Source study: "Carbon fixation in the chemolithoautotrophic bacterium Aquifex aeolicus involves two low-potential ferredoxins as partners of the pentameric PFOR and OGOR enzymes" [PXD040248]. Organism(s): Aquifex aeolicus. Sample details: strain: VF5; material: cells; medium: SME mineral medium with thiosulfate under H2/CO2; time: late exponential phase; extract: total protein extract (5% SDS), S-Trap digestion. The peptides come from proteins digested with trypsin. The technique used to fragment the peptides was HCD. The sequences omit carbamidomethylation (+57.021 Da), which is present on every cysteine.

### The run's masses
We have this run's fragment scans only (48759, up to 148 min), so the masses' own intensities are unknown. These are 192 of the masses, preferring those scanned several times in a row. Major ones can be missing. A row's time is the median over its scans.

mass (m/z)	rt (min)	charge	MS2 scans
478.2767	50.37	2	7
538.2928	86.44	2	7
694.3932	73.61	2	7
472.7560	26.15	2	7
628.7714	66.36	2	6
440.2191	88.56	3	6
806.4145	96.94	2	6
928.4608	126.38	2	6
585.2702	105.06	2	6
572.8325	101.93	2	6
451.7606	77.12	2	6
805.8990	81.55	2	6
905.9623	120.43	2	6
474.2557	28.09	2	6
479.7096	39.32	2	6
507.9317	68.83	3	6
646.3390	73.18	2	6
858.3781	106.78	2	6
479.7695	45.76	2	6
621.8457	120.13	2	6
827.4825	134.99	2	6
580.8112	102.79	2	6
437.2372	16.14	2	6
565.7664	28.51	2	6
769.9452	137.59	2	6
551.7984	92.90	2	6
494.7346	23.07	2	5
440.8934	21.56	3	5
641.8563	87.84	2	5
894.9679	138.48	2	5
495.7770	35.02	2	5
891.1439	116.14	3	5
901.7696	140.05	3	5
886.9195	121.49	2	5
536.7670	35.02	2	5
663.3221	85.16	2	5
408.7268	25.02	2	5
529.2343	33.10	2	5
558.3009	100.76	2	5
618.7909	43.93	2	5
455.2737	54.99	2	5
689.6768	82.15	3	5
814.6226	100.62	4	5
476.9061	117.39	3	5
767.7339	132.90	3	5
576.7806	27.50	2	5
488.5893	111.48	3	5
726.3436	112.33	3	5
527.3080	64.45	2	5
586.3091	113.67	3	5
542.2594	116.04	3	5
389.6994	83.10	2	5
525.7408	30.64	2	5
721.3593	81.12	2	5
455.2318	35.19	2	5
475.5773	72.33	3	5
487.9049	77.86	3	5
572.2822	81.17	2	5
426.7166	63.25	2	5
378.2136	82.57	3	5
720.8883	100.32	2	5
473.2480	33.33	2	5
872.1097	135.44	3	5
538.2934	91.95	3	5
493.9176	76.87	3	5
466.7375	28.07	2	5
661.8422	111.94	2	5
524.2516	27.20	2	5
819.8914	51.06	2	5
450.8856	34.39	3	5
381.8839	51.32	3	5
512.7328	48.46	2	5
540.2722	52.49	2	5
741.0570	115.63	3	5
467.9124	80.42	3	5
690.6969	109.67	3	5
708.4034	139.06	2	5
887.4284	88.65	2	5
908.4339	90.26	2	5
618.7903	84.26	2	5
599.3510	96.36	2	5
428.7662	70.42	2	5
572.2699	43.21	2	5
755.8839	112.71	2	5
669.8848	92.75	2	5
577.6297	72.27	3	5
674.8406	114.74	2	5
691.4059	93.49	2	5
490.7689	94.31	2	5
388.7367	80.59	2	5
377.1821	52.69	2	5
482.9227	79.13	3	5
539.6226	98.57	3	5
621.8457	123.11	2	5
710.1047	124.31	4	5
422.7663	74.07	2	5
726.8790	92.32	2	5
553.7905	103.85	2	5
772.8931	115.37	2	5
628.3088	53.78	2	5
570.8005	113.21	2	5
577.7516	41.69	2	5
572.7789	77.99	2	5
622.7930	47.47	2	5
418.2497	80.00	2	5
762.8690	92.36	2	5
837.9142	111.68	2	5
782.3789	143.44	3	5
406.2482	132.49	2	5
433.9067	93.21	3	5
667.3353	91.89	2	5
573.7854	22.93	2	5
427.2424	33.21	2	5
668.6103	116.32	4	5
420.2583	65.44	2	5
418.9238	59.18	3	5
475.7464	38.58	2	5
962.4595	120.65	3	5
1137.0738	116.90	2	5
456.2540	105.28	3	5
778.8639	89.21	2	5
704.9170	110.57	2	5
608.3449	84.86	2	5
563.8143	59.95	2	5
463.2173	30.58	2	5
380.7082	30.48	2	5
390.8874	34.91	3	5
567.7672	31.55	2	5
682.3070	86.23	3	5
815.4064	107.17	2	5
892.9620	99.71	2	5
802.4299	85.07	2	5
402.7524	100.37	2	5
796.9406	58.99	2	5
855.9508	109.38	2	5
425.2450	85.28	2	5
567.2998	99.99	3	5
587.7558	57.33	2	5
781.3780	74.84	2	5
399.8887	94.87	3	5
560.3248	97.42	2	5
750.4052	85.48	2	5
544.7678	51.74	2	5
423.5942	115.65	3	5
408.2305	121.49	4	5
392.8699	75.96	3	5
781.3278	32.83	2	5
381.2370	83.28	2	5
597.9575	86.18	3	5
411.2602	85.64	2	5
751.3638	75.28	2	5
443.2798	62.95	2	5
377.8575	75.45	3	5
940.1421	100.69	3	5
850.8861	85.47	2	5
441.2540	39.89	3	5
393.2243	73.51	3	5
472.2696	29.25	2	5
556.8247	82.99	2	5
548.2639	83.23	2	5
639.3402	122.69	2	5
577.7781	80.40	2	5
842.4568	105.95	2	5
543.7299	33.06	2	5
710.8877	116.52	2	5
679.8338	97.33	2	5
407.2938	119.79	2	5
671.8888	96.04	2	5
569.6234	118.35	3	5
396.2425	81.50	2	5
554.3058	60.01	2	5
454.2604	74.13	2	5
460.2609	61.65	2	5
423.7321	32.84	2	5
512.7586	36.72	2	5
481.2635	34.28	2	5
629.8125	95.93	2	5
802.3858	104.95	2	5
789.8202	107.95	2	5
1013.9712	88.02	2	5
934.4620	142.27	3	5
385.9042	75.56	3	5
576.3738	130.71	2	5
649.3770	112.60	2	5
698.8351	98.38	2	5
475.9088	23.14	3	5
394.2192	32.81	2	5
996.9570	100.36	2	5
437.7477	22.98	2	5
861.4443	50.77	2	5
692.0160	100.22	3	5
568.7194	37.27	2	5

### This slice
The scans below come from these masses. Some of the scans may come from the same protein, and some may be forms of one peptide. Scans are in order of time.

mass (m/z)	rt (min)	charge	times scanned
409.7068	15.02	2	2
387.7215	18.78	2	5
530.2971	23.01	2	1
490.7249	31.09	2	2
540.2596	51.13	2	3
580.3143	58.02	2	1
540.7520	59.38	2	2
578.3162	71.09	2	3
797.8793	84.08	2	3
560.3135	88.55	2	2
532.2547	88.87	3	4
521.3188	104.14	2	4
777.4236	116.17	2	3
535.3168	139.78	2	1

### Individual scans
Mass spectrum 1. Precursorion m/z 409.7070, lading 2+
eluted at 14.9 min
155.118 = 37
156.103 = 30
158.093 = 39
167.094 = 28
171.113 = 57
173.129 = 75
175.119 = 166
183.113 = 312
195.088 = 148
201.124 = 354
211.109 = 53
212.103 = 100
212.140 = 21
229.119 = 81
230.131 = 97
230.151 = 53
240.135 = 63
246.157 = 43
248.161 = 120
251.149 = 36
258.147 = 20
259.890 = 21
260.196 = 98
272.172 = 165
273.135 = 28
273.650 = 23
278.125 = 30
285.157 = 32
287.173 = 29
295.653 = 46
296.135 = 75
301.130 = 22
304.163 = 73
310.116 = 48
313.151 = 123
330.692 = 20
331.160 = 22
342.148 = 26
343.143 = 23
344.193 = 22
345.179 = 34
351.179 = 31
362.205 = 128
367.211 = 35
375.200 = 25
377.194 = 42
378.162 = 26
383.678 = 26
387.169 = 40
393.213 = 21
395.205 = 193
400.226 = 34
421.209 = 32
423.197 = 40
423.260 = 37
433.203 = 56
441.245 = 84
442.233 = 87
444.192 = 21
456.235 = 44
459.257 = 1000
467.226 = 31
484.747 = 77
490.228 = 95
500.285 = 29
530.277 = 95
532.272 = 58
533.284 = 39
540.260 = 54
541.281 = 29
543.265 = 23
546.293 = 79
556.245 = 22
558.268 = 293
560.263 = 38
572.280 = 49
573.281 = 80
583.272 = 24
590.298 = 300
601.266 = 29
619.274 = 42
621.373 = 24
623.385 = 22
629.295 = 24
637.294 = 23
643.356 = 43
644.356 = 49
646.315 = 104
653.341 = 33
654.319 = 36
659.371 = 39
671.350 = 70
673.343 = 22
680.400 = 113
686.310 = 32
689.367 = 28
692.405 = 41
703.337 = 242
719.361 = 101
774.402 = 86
Explained peaks: 248.161 y2 +TK; 362.205 y3 +N; 459.257 y4 +P; 230.131 y4^2+; 590.298 y5 +M; 295.653 y5^2+; 689.367 y6 +V; 229.119 b2 +EV; 230.151 y2-H2O; 344.193 y3-H2O; 345.179 y3-NH3; 441.245 y4-H2O; 442.233 y4-NH3; 671.350 y6-H2O; 211.109 b2-H2O; 342.148 b3-H2O; 201.124 a2; 313.151 internal PNT; 343.143 internal MPN; 444.192 internal MPNT
Likeliest peptide: EVMPNTK
Posterior probability: 99%
Protein: Pyruvate carboxylase c-terminal domain (pycA, O67484)
Probably co-isolated: HGTVYLK (2+), giving 195.088 b2; 260.196 y2; 296.135 b3; 395.205 b4; 423.260 y3; 558.268 b5; 680.400 y6

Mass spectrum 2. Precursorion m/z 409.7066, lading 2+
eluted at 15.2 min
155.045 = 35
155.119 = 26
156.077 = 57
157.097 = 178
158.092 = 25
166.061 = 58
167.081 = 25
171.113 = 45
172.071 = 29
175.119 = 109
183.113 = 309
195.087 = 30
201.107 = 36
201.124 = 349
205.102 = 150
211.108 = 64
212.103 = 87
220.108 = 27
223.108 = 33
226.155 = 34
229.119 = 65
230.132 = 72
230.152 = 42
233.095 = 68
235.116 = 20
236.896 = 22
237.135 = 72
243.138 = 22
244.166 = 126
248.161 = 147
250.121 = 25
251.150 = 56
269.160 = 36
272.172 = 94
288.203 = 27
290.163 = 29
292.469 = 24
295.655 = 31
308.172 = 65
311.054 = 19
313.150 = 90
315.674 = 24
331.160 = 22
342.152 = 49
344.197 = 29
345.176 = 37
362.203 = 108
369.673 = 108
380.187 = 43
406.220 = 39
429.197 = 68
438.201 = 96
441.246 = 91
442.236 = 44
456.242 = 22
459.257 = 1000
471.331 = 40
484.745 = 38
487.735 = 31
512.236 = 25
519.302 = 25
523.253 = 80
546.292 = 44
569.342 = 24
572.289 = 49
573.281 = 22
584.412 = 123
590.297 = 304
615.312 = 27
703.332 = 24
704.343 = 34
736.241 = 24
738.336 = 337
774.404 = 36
The same precursor as scan 1 and at about the same time. Recurring here: that scan's b2, y2, y3, y4, y4^2+, y5 and y5^2+.
Explained peaks: 248.161 y2 +TK; 362.203 y3 +N; 459.257 y4 +P; 230.132 y4^2+; 590.297 y5 +M; 295.655 y5^2+; 229.119 b2 +EV; 230.152 y2-H2O; 344.197 y3-H2O; 345.176 y3-NH3; 441.246 y4-H2O; 572.289 y5-H2O; 211.108 b2-H2O; 342.152 b3-H2O; 201.124 a2; 212.103 internal PN; 313.150 internal PNT
Likeliest peptide: EVMPNTK
Posterior probability: 95%
Protein: Pyruvate carboxylase c-terminal domain (pycA, O67484)

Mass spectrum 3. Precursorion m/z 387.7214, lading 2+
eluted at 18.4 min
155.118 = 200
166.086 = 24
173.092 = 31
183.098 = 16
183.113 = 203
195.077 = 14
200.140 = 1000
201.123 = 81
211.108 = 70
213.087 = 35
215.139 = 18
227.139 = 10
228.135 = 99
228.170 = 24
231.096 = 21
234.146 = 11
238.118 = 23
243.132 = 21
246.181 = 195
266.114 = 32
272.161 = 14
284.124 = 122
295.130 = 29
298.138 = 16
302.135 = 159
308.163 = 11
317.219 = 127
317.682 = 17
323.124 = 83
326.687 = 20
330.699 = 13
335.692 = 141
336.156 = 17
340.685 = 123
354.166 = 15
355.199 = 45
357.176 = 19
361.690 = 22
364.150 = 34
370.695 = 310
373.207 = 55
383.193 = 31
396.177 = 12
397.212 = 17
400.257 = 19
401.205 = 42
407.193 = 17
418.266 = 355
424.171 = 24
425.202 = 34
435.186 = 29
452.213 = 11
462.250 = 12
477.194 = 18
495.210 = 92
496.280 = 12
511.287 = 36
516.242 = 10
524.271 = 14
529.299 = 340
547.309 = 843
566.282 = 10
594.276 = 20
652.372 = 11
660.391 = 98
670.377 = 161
Explained peaks: 246.181 y2 +VK; 317.219 y3 +A; 418.266 y4 +T; 547.309 y5 +E; 660.391 y6 +I; 330.699 y6^2+; 228.135 b2 +NI; 357.176 b3 +E; 228.170 y2-H2O; 400.257 y4-H2O; 201.123 y4-NH3^2+; 529.299 y5-H2O; 211.108 b2-NH3; 200.140 a2; 173.092 internal TA; 213.087 internal ET-H2O; 215.139 internal IE-CO; 231.096 internal ET; 243.132 internal IE; 272.161 internal TAV; 284.124 internal ETA-H2O; 302.135 internal ETA; 401.205 internal ETAV
Likeliest peptide: NIETAVK
Posterior probability: 99%
Protein: Pyruvate carboxylase c-terminal domain (pycA, O67484)

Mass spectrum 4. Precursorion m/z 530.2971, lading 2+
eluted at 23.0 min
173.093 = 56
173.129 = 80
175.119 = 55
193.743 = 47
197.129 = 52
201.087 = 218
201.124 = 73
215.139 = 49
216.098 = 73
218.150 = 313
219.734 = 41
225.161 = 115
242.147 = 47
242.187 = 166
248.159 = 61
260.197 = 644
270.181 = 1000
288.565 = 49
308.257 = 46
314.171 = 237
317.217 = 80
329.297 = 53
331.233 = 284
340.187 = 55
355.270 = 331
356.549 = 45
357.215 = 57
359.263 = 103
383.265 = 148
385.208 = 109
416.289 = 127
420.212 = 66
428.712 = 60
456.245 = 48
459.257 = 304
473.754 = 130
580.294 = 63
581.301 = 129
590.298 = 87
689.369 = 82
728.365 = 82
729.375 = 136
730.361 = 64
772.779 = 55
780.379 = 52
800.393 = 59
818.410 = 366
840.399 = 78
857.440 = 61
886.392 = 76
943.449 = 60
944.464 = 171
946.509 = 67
Against scan 1, this peptide measures about 241.18 Da heavier. Shared peaks include that scan's y2, y4, y5 and y6.
Explained peaks: 248.159 y2 +TK; 459.257 y4 +PN; 590.298 y5 +M; 689.369 y6 +V; 818.410 y7 +E; 946.509 y8 +K; 473.754 y8^2+; 242.187 b2 +IK; 800.393 y7-H2O; 225.161 b2-NH3; 357.215 internal KEV
Likeliest peptide: IKEVMPNTK
Posterior probability: 99%
Protein: Pyruvate carboxylase c-terminal domain (pycA, O67484)

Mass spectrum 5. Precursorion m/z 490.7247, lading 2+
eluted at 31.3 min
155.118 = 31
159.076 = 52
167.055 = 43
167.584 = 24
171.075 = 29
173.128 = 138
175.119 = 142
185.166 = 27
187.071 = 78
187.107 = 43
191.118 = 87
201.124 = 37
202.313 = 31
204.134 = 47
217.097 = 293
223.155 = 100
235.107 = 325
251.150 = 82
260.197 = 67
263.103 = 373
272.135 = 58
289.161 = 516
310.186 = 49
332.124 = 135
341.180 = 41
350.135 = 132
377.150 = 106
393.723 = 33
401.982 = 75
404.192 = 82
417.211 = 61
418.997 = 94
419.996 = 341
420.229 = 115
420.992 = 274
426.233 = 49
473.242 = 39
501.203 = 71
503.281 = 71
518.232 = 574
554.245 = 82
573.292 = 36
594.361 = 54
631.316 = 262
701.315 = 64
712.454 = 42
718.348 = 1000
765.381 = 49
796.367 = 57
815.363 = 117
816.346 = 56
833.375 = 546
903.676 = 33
Explained peaks: 175.119 y1 +R; 289.161 y2 +N; 404.192 y3 +D; 518.232 y4 +N; 631.316 y5 +L; 718.348 y6 +S; 833.375 y7 +D; 263.103 b2 +FD; 350.135 b3 +S; 272.135 y2-NH3; 501.203 y4-NH3; 701.315 y6-NH3; 815.363 y7-H2O; 816.346 y7-NH3; 332.124 b3-H2O; 235.107 a2; 173.128 internal SL-CO; 201.124 internal SL
Likeliest peptide: FDSLNDNR
Posterior probability: 99%
Protein: Pyruvate carboxylase c-terminal domain (pycA, O67484)

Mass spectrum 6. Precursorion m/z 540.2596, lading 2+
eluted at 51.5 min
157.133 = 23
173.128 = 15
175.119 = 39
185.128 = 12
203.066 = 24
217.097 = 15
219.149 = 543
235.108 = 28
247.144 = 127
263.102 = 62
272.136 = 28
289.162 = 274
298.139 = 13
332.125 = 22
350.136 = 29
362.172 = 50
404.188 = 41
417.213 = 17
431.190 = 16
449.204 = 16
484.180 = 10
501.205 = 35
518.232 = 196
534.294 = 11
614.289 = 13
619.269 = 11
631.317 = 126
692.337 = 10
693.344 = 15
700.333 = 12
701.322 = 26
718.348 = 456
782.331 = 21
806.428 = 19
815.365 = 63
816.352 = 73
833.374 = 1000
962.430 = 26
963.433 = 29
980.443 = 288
Relative to scan 5, the neutral mass is about 99.07 Da heavier. Shared peaks include that scan's y1, y2, y3, y4, y5, y6 and y7. Moved by the same mass: that scan's b2 to 362.172 (b3 here), b3 to 449.204 (b4 here).
Explained peaks: 175.119 y1 +R; 289.162 y2 +N; 404.188 y3 +D; 518.232 y4 +N; 631.317 y5 +L; 718.348 y6 +S; 833.374 y7 +D; 980.443 y8 +F; 247.144 b2 +VF; 362.172 b3 +D; 449.204 b4 +S; 272.136 y2-NH3; 501.205 y4-NH3; 614.289 y5-NH3; 700.333 y6-H2O; 701.322 y6-NH3; 815.365 y7-H2O; 816.352 y7-NH3; 962.430 y8-H2O; 431.190 b4-H2O; 219.149 a2; 203.066 internal DS; 235.108 internal FD-CO; 263.102 internal FD; 332.125 internal FDS-H2O; 350.136 internal FDS; 963.433 y8-H2O 13C
Likeliest peptide: VFDSLNDNR
Posterior probability: 99%
Protein: Pyruvate carboxylase c-terminal domain (pycA, O67484)

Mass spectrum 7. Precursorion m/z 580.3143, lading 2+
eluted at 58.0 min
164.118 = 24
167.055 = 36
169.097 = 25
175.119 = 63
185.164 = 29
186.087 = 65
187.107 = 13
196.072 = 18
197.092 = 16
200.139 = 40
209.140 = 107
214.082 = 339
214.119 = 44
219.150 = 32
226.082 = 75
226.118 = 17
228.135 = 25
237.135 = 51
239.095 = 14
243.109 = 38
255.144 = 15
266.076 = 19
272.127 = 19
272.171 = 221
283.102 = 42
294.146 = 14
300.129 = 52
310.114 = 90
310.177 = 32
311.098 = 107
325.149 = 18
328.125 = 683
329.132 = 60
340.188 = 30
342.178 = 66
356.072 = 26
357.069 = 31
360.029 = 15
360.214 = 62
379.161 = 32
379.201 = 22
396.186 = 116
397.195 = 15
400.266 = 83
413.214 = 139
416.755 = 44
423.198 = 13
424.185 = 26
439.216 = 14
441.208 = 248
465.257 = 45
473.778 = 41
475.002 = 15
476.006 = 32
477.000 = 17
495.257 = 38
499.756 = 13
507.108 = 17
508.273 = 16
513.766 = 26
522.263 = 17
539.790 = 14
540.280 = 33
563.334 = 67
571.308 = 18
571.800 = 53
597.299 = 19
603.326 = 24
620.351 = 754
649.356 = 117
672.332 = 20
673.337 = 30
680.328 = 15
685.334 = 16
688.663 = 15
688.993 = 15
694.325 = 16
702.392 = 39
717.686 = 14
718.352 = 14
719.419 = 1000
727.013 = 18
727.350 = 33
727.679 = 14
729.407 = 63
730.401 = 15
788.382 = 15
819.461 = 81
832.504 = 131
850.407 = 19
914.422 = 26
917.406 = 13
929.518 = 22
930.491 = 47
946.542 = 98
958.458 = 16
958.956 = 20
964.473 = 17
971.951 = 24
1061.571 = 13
Explained peaks: 175.119 y1 +R; 272.171 y2 +P; 400.266 y3 +K; 563.334 y4 +Y; 620.351 y5 +G; 719.419 y6 +V; 360.214 y6^2+; 832.504 y7 +I; 416.755 y7^2+; 946.542 y8 +N; 473.778 y8^2+; 214.082 b2 +[Formyl]-GQ; 328.125 b3 +N; 441.208 b4 +I; 540.280 b5 +V; 597.299 b6 +G; 255.144 y2-NH3; 603.326 y5-NH3; 702.392 y6-NH3; 929.518 y8-NH3; 196.072 b2-H2O; 310.114 b3-H2O; 311.098 b3-NH3; 423.198 b4-H2O; 424.185 b4-NH3; 522.263 b5-H2O; 186.087 a2; 300.129 a3; 413.214 a4; 571.308 prec-H2O^2+; 571.800 prec-NH3^2+; 200.139 internal NI-CO; 228.135 internal NI; 243.109 internal QN
Likeliest peptide: [Formyl]-GQNIVGYKPR
Posterior probability: 80%
Protein: Pyruvate carboxylase c-terminal domain (pycA, O67484), if the peptide is right

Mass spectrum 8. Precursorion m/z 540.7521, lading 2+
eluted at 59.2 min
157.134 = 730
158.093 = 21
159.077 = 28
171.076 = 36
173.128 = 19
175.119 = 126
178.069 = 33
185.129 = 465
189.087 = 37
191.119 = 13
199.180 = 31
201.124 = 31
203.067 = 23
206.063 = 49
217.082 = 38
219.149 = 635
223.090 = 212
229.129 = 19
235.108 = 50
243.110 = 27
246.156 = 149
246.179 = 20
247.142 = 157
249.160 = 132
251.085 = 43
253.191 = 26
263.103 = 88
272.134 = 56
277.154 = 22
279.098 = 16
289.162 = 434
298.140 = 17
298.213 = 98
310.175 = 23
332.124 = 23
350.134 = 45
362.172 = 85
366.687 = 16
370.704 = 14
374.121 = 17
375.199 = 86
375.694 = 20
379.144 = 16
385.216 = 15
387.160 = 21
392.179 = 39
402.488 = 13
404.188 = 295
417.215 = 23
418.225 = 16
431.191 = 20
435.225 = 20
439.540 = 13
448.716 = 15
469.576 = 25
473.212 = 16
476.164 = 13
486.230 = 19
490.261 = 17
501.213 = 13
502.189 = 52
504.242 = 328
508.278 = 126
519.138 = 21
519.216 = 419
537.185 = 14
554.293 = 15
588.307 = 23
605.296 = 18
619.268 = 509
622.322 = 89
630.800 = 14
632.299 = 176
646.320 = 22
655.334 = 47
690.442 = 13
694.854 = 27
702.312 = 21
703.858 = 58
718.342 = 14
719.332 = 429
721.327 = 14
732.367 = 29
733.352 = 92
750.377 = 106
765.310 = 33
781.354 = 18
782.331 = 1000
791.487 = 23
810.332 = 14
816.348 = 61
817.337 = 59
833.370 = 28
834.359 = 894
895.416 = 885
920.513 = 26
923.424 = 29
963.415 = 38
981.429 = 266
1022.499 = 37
Against scan 6, this peptide measures about 0.99 Da heavier. Recurring here: scan 6's b2, b3, y1, y2 and y3. Moved by the same mass: scan 6's y4 to 519.216, y5 to 632.299, y6 to 719.332, y7 to 834.359, y8 to 981.429.
Explained peaks: 175.119 y1 +R; 289.162 y2 +N; 404.188 y3 +D; 519.216 y4 +N[Deamidated]; 632.299 y5 +L; 719.332 y6 +S; 834.359 y7 +D; 981.429 y8 +F; 247.142 b2 +VF; 362.172 b3 +D; 158.093 y1-NH3; 272.134 y2-NH3; 387.160 y3-NH3; 502.189 y4-NH3; 702.312 y6-NH3; 816.348 y7-H2O; 817.337 y7-NH3; 963.415 y8-H2O; 431.191 b4-H2O; 219.149 a2; 332.124 internal FDS-H2O; 350.134 internal FDS
Likeliest peptide: VFDSLN[Deamidated]DNR
Posterior probability: 99%
Protein: Pyruvate carboxylase c-terminal domain (pycA, O67484)

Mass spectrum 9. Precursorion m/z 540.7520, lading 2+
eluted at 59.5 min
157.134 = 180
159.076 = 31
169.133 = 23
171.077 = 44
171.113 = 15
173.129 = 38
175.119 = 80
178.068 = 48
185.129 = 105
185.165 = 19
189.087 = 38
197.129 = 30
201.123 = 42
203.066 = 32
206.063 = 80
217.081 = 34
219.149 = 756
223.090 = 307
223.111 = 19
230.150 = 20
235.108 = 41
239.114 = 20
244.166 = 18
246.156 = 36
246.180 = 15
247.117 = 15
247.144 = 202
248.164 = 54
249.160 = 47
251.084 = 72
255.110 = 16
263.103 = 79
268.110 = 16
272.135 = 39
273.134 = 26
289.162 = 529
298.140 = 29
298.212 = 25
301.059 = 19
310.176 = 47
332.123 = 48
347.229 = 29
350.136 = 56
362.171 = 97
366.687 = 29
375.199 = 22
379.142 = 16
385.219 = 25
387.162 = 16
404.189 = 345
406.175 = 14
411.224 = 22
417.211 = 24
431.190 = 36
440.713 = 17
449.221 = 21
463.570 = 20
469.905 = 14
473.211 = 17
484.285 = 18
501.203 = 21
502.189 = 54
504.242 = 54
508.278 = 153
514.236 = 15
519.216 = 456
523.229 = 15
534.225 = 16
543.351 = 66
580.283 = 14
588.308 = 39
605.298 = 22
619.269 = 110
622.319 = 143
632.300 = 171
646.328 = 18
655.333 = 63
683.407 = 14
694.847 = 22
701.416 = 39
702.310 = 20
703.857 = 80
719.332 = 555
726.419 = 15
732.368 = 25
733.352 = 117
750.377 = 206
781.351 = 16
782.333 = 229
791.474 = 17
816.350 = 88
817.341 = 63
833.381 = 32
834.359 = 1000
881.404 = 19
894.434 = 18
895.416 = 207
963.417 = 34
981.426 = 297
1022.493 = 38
Same precursor as scan 8 and at about the same time. Shared peaks include scan 8's y1, y2, y3, y4, y5, y6, y7 and y8.
Explained peaks: 175.119 y1 +R; 289.162 y2 +N; 404.189 y3 +D; 519.216 y4 +N[Deamidated]; 632.300 y5 +L; 719.332 y6 +S; 834.359 y7 +D; 981.426 y8 +F; 247.144 b2 +VF; 362.171 b3 +D; 272.135 y2-NH3; 387.162 y3-NH3; 501.203 y4-H2O; 502.189 y4-NH3; 702.310 y6-NH3; 816.350 y7-H2O; 963.417 y8-H2O; 431.190 b4-H2O; 219.149 a2; 173.129 internal SL-CO; 201.123 internal SL; 203.066 internal DS; 235.108 internal FD-CO; 263.103 internal FD; 332.123 internal FDS-H2O; 350.136 internal FDS
Likeliest peptide: VFDSLN[Deamidated]DNR
Posterior probability: 99%
Protein: Pyruvate carboxylase c-terminal domain (pycA, O67484)

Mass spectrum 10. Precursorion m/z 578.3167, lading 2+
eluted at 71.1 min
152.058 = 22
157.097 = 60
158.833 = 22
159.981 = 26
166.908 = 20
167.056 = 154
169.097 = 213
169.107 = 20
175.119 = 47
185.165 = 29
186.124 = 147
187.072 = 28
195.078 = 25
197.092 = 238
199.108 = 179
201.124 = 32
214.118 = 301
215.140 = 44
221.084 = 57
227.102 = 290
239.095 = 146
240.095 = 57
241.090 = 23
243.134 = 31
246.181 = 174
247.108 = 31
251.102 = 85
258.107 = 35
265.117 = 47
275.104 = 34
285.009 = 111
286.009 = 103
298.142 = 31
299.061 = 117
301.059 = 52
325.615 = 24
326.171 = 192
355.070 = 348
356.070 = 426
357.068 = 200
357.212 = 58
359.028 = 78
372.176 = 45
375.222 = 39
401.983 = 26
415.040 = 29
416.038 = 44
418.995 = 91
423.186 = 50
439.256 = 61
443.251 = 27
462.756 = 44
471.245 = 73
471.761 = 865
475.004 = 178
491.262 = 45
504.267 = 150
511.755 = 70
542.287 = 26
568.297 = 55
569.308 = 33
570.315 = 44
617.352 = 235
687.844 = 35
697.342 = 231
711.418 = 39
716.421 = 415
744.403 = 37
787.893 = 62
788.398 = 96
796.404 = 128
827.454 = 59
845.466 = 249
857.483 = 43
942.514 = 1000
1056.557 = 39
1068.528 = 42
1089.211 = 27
Explained peaks: 246.181 y2 +VK; 375.222 y3 +E; 504.267 y4 +E; 617.352 y5 +I; 716.421 y6 +V; 845.466 y7 +E; 942.514 y8 +P; 471.761 y8^2+; 1056.557 y9 +N; 214.118 b2 +VN; 357.212 y3-H2O; 827.454 y7-H2O; 462.756 y8-H2O^2+; 197.092 b2-NH3; 423.186 b4-NH3; 186.124 a2; 569.308 prec-H2O^2+; 199.108 internal PE-CO; 215.140 internal IE-CO; 227.102 internal PE; 243.134 internal IE; 326.171 internal PEV; 372.176 internal IEE; 439.256 internal PEVI; 471.245 internal EVIE; 568.297 internal PEVIE; 697.342 internal PEVIEE
Likeliest peptide: VNPEVIEEVK
Posterior probability: 99%
Protein: Pyruvate carboxylase c-terminal domain (pycA, O67484)

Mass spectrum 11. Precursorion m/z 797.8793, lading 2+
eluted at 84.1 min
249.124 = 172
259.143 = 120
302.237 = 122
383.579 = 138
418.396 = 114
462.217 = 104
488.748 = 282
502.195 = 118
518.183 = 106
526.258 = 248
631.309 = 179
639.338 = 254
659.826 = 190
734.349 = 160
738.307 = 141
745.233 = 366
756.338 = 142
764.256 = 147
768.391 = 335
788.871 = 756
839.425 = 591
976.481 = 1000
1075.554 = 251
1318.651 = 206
Explained peaks: 526.258 y4; 639.338 y5 +I; 768.391 y6 +E; 839.425 y7 +A; 976.481 y8 +H; 488.748 y8^2+; 1075.554 y9 +V; 631.309 y11^2+ +GE; 1318.651 y12 +G; 659.826 y12^2+; 756.338 b7; 259.143 y2-NH3; 502.195 b5-H2O; 738.307 b7-H2O; 249.124 a2; 788.871 prec-H2O^2+
Likeliest peptide: EFGGEVHAEISYTR
Posterior probability: 99%
Protein: Pyruvate carboxylase c-terminal domain (pycA, O67484)

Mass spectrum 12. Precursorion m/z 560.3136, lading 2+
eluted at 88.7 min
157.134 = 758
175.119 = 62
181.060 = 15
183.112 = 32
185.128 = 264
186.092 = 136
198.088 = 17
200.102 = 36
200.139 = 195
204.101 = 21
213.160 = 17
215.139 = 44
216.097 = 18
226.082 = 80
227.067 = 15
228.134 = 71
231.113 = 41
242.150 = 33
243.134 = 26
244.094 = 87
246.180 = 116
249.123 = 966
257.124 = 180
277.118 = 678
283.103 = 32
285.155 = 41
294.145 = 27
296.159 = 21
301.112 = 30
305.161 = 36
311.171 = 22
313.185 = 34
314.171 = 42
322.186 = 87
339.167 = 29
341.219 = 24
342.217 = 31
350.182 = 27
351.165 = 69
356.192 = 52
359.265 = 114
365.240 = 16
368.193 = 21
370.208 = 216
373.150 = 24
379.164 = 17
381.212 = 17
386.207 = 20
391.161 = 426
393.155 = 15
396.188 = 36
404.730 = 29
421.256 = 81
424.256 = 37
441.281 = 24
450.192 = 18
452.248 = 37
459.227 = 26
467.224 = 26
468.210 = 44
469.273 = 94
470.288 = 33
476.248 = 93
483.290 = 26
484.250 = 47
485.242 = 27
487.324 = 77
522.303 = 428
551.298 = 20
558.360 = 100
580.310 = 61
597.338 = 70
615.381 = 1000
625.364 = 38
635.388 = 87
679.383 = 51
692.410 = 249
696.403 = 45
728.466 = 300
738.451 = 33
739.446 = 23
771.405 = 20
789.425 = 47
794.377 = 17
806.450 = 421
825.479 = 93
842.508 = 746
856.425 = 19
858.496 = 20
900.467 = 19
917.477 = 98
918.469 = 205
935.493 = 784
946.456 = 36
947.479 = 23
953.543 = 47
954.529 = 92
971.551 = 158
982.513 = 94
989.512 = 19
Explained peaks: 175.119 y1 +R; 322.186 y2 +F; 421.256 y3 +V; 522.303 y4 +T; 635.388 y5 +I; 692.410 y6 +G; 806.450 y7 +N; 935.493 y8 +E; 185.128 b2 +AI; 314.171 b3 +E; 305.161 y2-NH3; 789.425 y7-NH3; 917.477 y8-H2O; 918.469 y8-NH3; 296.159 b3-H2O; 467.224 b5-H2O; 468.210 b5-NH3; 580.310 b6-H2O; 157.134 a2; 283.103 internal ENG-H2O; 285.155 internal NGI; 301.112 internal ENG; 386.207 internal NGIT
Likeliest peptide: AIENGITVFR
Posterior probability: 99%
Protein: Pyruvate carboxylase c-terminal domain (pycA, O67484)
Probably co-isolated: FENIGAQLVK (2+), giving 246.180 y2; 277.118 b2; 359.265 y3; 391.161 b3; 487.324 y4; 558.360 y5; 615.381 y6; 728.466 y7; 842.508 y8; 971.551 y9

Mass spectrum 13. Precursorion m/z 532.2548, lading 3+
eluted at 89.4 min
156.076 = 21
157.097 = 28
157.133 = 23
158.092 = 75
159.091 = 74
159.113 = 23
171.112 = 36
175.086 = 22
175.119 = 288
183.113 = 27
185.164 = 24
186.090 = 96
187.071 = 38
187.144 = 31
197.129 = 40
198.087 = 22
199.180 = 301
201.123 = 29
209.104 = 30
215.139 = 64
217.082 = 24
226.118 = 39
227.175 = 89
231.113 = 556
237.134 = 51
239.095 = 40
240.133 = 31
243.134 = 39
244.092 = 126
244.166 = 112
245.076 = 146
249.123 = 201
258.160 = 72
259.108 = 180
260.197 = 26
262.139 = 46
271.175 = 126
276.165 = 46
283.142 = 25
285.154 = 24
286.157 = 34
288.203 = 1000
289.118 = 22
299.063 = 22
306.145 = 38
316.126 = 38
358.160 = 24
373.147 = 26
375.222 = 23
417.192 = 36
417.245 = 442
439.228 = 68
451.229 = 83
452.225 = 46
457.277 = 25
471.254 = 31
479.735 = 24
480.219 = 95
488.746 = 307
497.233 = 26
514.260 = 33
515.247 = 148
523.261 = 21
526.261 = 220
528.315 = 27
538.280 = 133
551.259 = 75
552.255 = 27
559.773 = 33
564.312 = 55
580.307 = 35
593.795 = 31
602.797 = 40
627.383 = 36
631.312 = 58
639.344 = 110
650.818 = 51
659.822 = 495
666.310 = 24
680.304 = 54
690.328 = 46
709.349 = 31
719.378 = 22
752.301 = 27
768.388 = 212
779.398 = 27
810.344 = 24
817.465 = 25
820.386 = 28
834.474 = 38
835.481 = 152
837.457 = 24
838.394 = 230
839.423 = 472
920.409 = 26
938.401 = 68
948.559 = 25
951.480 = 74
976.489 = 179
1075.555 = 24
The same neutral mass as scan 11, at another charge, but 5 min later. The peaks in common include scan 11's y5, y6, y7, y8, y8^2+, y9, y11^2+ and y12^2+.
Explained peaks: 175.119 y1 +R; 276.165 y2 +T; 439.228 y3 +Y; 526.261 y4 +S; 639.344 y5 +I; 768.388 y6 +E; 839.423 y7 +A; 976.489 y8 +H; 488.746 y8^2+; 1075.555 y9 +V; 538.280 y9^2+; 602.797 y10^2+ +E; 631.312 y11^2+ +G; 659.822 y12^2+ +G; 158.092 y1-NH3; 258.160 y2-H2O; 479.735 y8-H2O^2+; 593.795 y10-H2O^2+; 650.818 y12-H2O^2+; 259.108 b2-H2O; 316.126 b3-H2O; 373.147 b4-H2O; 938.401 b9-H2O; 249.123 a2; 306.145 a3; 244.092 internal GGE; 451.229 internal HAEI
Likeliest peptide: EFGGEVHAEISYTR
Posterior probability: 99%
Protein: Pyruvate carboxylase c-terminal domain (pycA, O67484)

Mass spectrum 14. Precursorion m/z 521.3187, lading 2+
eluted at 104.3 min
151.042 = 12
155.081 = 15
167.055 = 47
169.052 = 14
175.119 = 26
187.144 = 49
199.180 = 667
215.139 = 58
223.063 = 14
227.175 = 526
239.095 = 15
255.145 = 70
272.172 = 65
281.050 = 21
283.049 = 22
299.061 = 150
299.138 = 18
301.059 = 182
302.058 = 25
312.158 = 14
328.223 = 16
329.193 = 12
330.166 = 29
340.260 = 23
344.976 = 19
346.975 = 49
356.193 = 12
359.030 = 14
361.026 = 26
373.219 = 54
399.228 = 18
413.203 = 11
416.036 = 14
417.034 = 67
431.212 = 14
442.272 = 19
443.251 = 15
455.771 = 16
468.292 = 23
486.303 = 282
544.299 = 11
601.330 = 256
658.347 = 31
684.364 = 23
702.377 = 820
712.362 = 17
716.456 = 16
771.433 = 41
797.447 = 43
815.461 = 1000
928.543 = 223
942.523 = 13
Explained peaks: 175.119 y1 +R; 272.172 y2 +P; 373.219 y3 +T; 486.303 y4 +L; 601.330 y5 +D; 702.377 y6 +T; 815.461 y7 +I; 928.543 y8 +L; 227.175 b2 +IL; 340.260 b3 +I; 255.145 y2-NH3; 356.193 y3-NH3; 468.292 y4-H2O; 684.364 y6-H2O; 797.447 y7-H2O; 399.228 y7-H2O^2+; 455.771 y8-H2O^2+; 199.180 a2; 187.144 internal IT-CO; 215.139 internal IT; 312.158 internal ITD-H2O; 328.223 internal LIT; 330.166 internal ITD; 431.212 internal TDLT; 443.251 internal LITD
Likeliest peptide: ILITDLTPR
Posterior probability: 99%
Protein: Pyruvate carboxylase c-terminal domain (pycA, O67484)

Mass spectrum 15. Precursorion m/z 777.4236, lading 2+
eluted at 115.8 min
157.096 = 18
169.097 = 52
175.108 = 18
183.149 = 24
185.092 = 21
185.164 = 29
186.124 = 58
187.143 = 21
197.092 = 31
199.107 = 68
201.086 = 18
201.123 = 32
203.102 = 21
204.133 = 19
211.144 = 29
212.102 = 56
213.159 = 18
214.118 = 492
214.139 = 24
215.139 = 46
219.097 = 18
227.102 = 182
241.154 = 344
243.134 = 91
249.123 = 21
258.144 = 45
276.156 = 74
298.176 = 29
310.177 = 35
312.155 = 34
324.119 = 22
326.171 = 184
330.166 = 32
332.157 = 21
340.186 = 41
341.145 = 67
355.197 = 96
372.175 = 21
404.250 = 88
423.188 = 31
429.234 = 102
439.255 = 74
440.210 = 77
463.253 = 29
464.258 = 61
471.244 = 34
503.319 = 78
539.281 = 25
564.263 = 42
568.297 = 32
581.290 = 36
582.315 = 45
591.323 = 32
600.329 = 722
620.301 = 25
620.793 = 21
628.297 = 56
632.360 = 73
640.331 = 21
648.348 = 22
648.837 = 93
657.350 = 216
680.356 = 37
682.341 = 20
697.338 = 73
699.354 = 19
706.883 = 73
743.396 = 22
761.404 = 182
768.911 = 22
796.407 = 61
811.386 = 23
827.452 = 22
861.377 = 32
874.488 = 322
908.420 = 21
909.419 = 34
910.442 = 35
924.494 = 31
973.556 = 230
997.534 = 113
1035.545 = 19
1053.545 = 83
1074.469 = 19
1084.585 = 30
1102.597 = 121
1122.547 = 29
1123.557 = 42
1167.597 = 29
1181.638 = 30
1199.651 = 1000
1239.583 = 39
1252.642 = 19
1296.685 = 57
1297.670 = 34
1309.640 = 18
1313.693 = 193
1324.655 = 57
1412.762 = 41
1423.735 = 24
Explained peaks: 276.156 y2 +EK; 404.250 y3 +K; 503.319 y4 +V; 632.360 y5 +E; 761.404 y6 +E; 874.488 y7 +I; 973.556 y8 +V; 1102.597 y9 +E; 1199.651 y10 +P; 600.329 y10^2+; 1313.693 y11 +N; 657.350 y11^2+; 1412.762 y12 +V; 706.883 y12^2+; 241.154 b2 +[Acetyl]-VV; 355.197 b3 +N; 581.290 b5 +PE; 680.356 b6 +V; 258.144 y2-H2O; 743.396 y6-H2O; 429.234 y7-NH3^2+; 1084.585 y9-H2O; 1181.638 y10-H2O; 591.323 y10-H2O^2+; 648.348 y11-H2O^2+; 648.837 y11-NH3^2+; 564.263 b5-NH3; 213.159 a2; 768.911 prec-NH3^2+; 186.124 internal VN-CO; 199.107 internal PE-CO; 212.102 internal NP; 214.118 internal VN; 215.139 internal IE-CO; 227.102 internal PE; 243.134 internal IE; 326.171 internal PEV; 341.145 internal NPE; 372.175 internal IEE; 439.255 internal PEVI; 440.210 internal VNPE; 471.244 internal EVIE; 568.297 internal PEVIE; 697.338 internal PEVIEE
Likeliest peptide: [Acetyl]-VVNPEVIEEVKEK
Posterior probability: 99%
Protein: Pyruvate carboxylase c-terminal domain (pycA, O67484)

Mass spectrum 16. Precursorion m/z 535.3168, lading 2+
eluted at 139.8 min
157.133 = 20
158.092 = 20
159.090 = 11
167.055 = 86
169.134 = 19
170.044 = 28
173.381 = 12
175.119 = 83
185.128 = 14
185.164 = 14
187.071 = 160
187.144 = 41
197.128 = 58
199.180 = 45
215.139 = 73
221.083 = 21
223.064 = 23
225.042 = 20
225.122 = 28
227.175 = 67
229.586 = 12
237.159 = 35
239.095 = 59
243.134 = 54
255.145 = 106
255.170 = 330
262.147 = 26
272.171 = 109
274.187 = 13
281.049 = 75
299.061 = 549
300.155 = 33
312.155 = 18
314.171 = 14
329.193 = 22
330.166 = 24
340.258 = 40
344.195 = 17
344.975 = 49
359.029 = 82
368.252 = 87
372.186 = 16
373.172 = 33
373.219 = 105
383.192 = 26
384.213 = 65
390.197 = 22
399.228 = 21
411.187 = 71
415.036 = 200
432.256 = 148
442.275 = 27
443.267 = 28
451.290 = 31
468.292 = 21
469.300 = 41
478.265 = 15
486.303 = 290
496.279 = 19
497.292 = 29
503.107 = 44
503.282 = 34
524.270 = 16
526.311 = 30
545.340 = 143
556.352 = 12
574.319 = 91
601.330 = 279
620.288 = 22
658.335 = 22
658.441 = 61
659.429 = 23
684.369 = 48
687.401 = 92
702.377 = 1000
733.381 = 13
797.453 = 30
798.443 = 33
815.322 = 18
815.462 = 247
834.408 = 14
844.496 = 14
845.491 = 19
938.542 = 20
Compared with scan 14, this peptide measures about 28.00 Da heavier. Shared peaks include that scan's y1, y2, y3, y4, y5, y6 and y7. Shifted by that mass: scan 14's b2 to 255.170, b3 to 368.252.
Explained peaks: 175.119 y1 +R; 272.171 y2 +P; 373.219 y3 +T; 486.303 y4 +L; 601.330 y5 +D; 702.377 y6 +T; 815.462 y7 +I; 255.170 b2 +[Formyl]-IL; 368.252 b3 +I; 469.300 b4 +T; 158.092 y1-NH3; 255.145 y2-NH3; 468.292 y4-H2O; 684.369 y6-H2O; 797.453 y7-H2O; 399.228 y7-H2O^2+; 237.159 b2-H2O; 451.290 b4-H2O; 227.175 a2; 340.258 a3; 526.311 prec-H2O^2+; 187.144 internal IT-CO; 197.128 internal IT-H2O; 215.139 internal IT; 312.155 internal ITD-H2O; 330.166 internal ITD
Likeliest peptide: [Formyl]-ILITDLTPR
Posterior probability: 85%
Protein: Pyruvate carboxylase c-terminal domain (pycA, O67484)

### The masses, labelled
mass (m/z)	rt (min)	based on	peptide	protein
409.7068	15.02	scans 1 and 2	EVMPNTK	pycA
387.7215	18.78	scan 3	NIETAVK	pycA
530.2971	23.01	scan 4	IKEVMPNTK	pycA
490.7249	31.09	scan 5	FDSLNDNR	pycA
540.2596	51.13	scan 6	VFDSLNDNR	pycA
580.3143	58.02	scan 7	[Formyl]-GQNIVGYKPR (uncertain)	pycA, if the peptide is right
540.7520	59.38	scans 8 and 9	VFDSLN[Deamidated]DNR	pycA
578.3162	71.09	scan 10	VNPEVIEEVK	pycA
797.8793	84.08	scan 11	EFGGEVHAEISYTR	pycA
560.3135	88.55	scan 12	AIENGITVFR	pycA
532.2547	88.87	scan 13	EFGGEVHAEISYTR	pycA
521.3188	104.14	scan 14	ILITDLTPR	pycA
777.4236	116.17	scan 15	[Acetyl]-VVNPEVIEEVKEK	pycA
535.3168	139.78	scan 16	[Formyl]-ILITDLTPR	pycA

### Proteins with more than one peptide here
- Scans 1, 2, 3, 4, 5, 6, 8, 9, 10, 11, 12, 13, 14, 15 and 16: 10 peptides of Pyruvate carboxylase c-terminal domain (pycA, O67484). These scans cover residues 2-14, 27-35, 92-100, 128-153 and 157-170 of its 655 residues. Scan 7 may belong here too.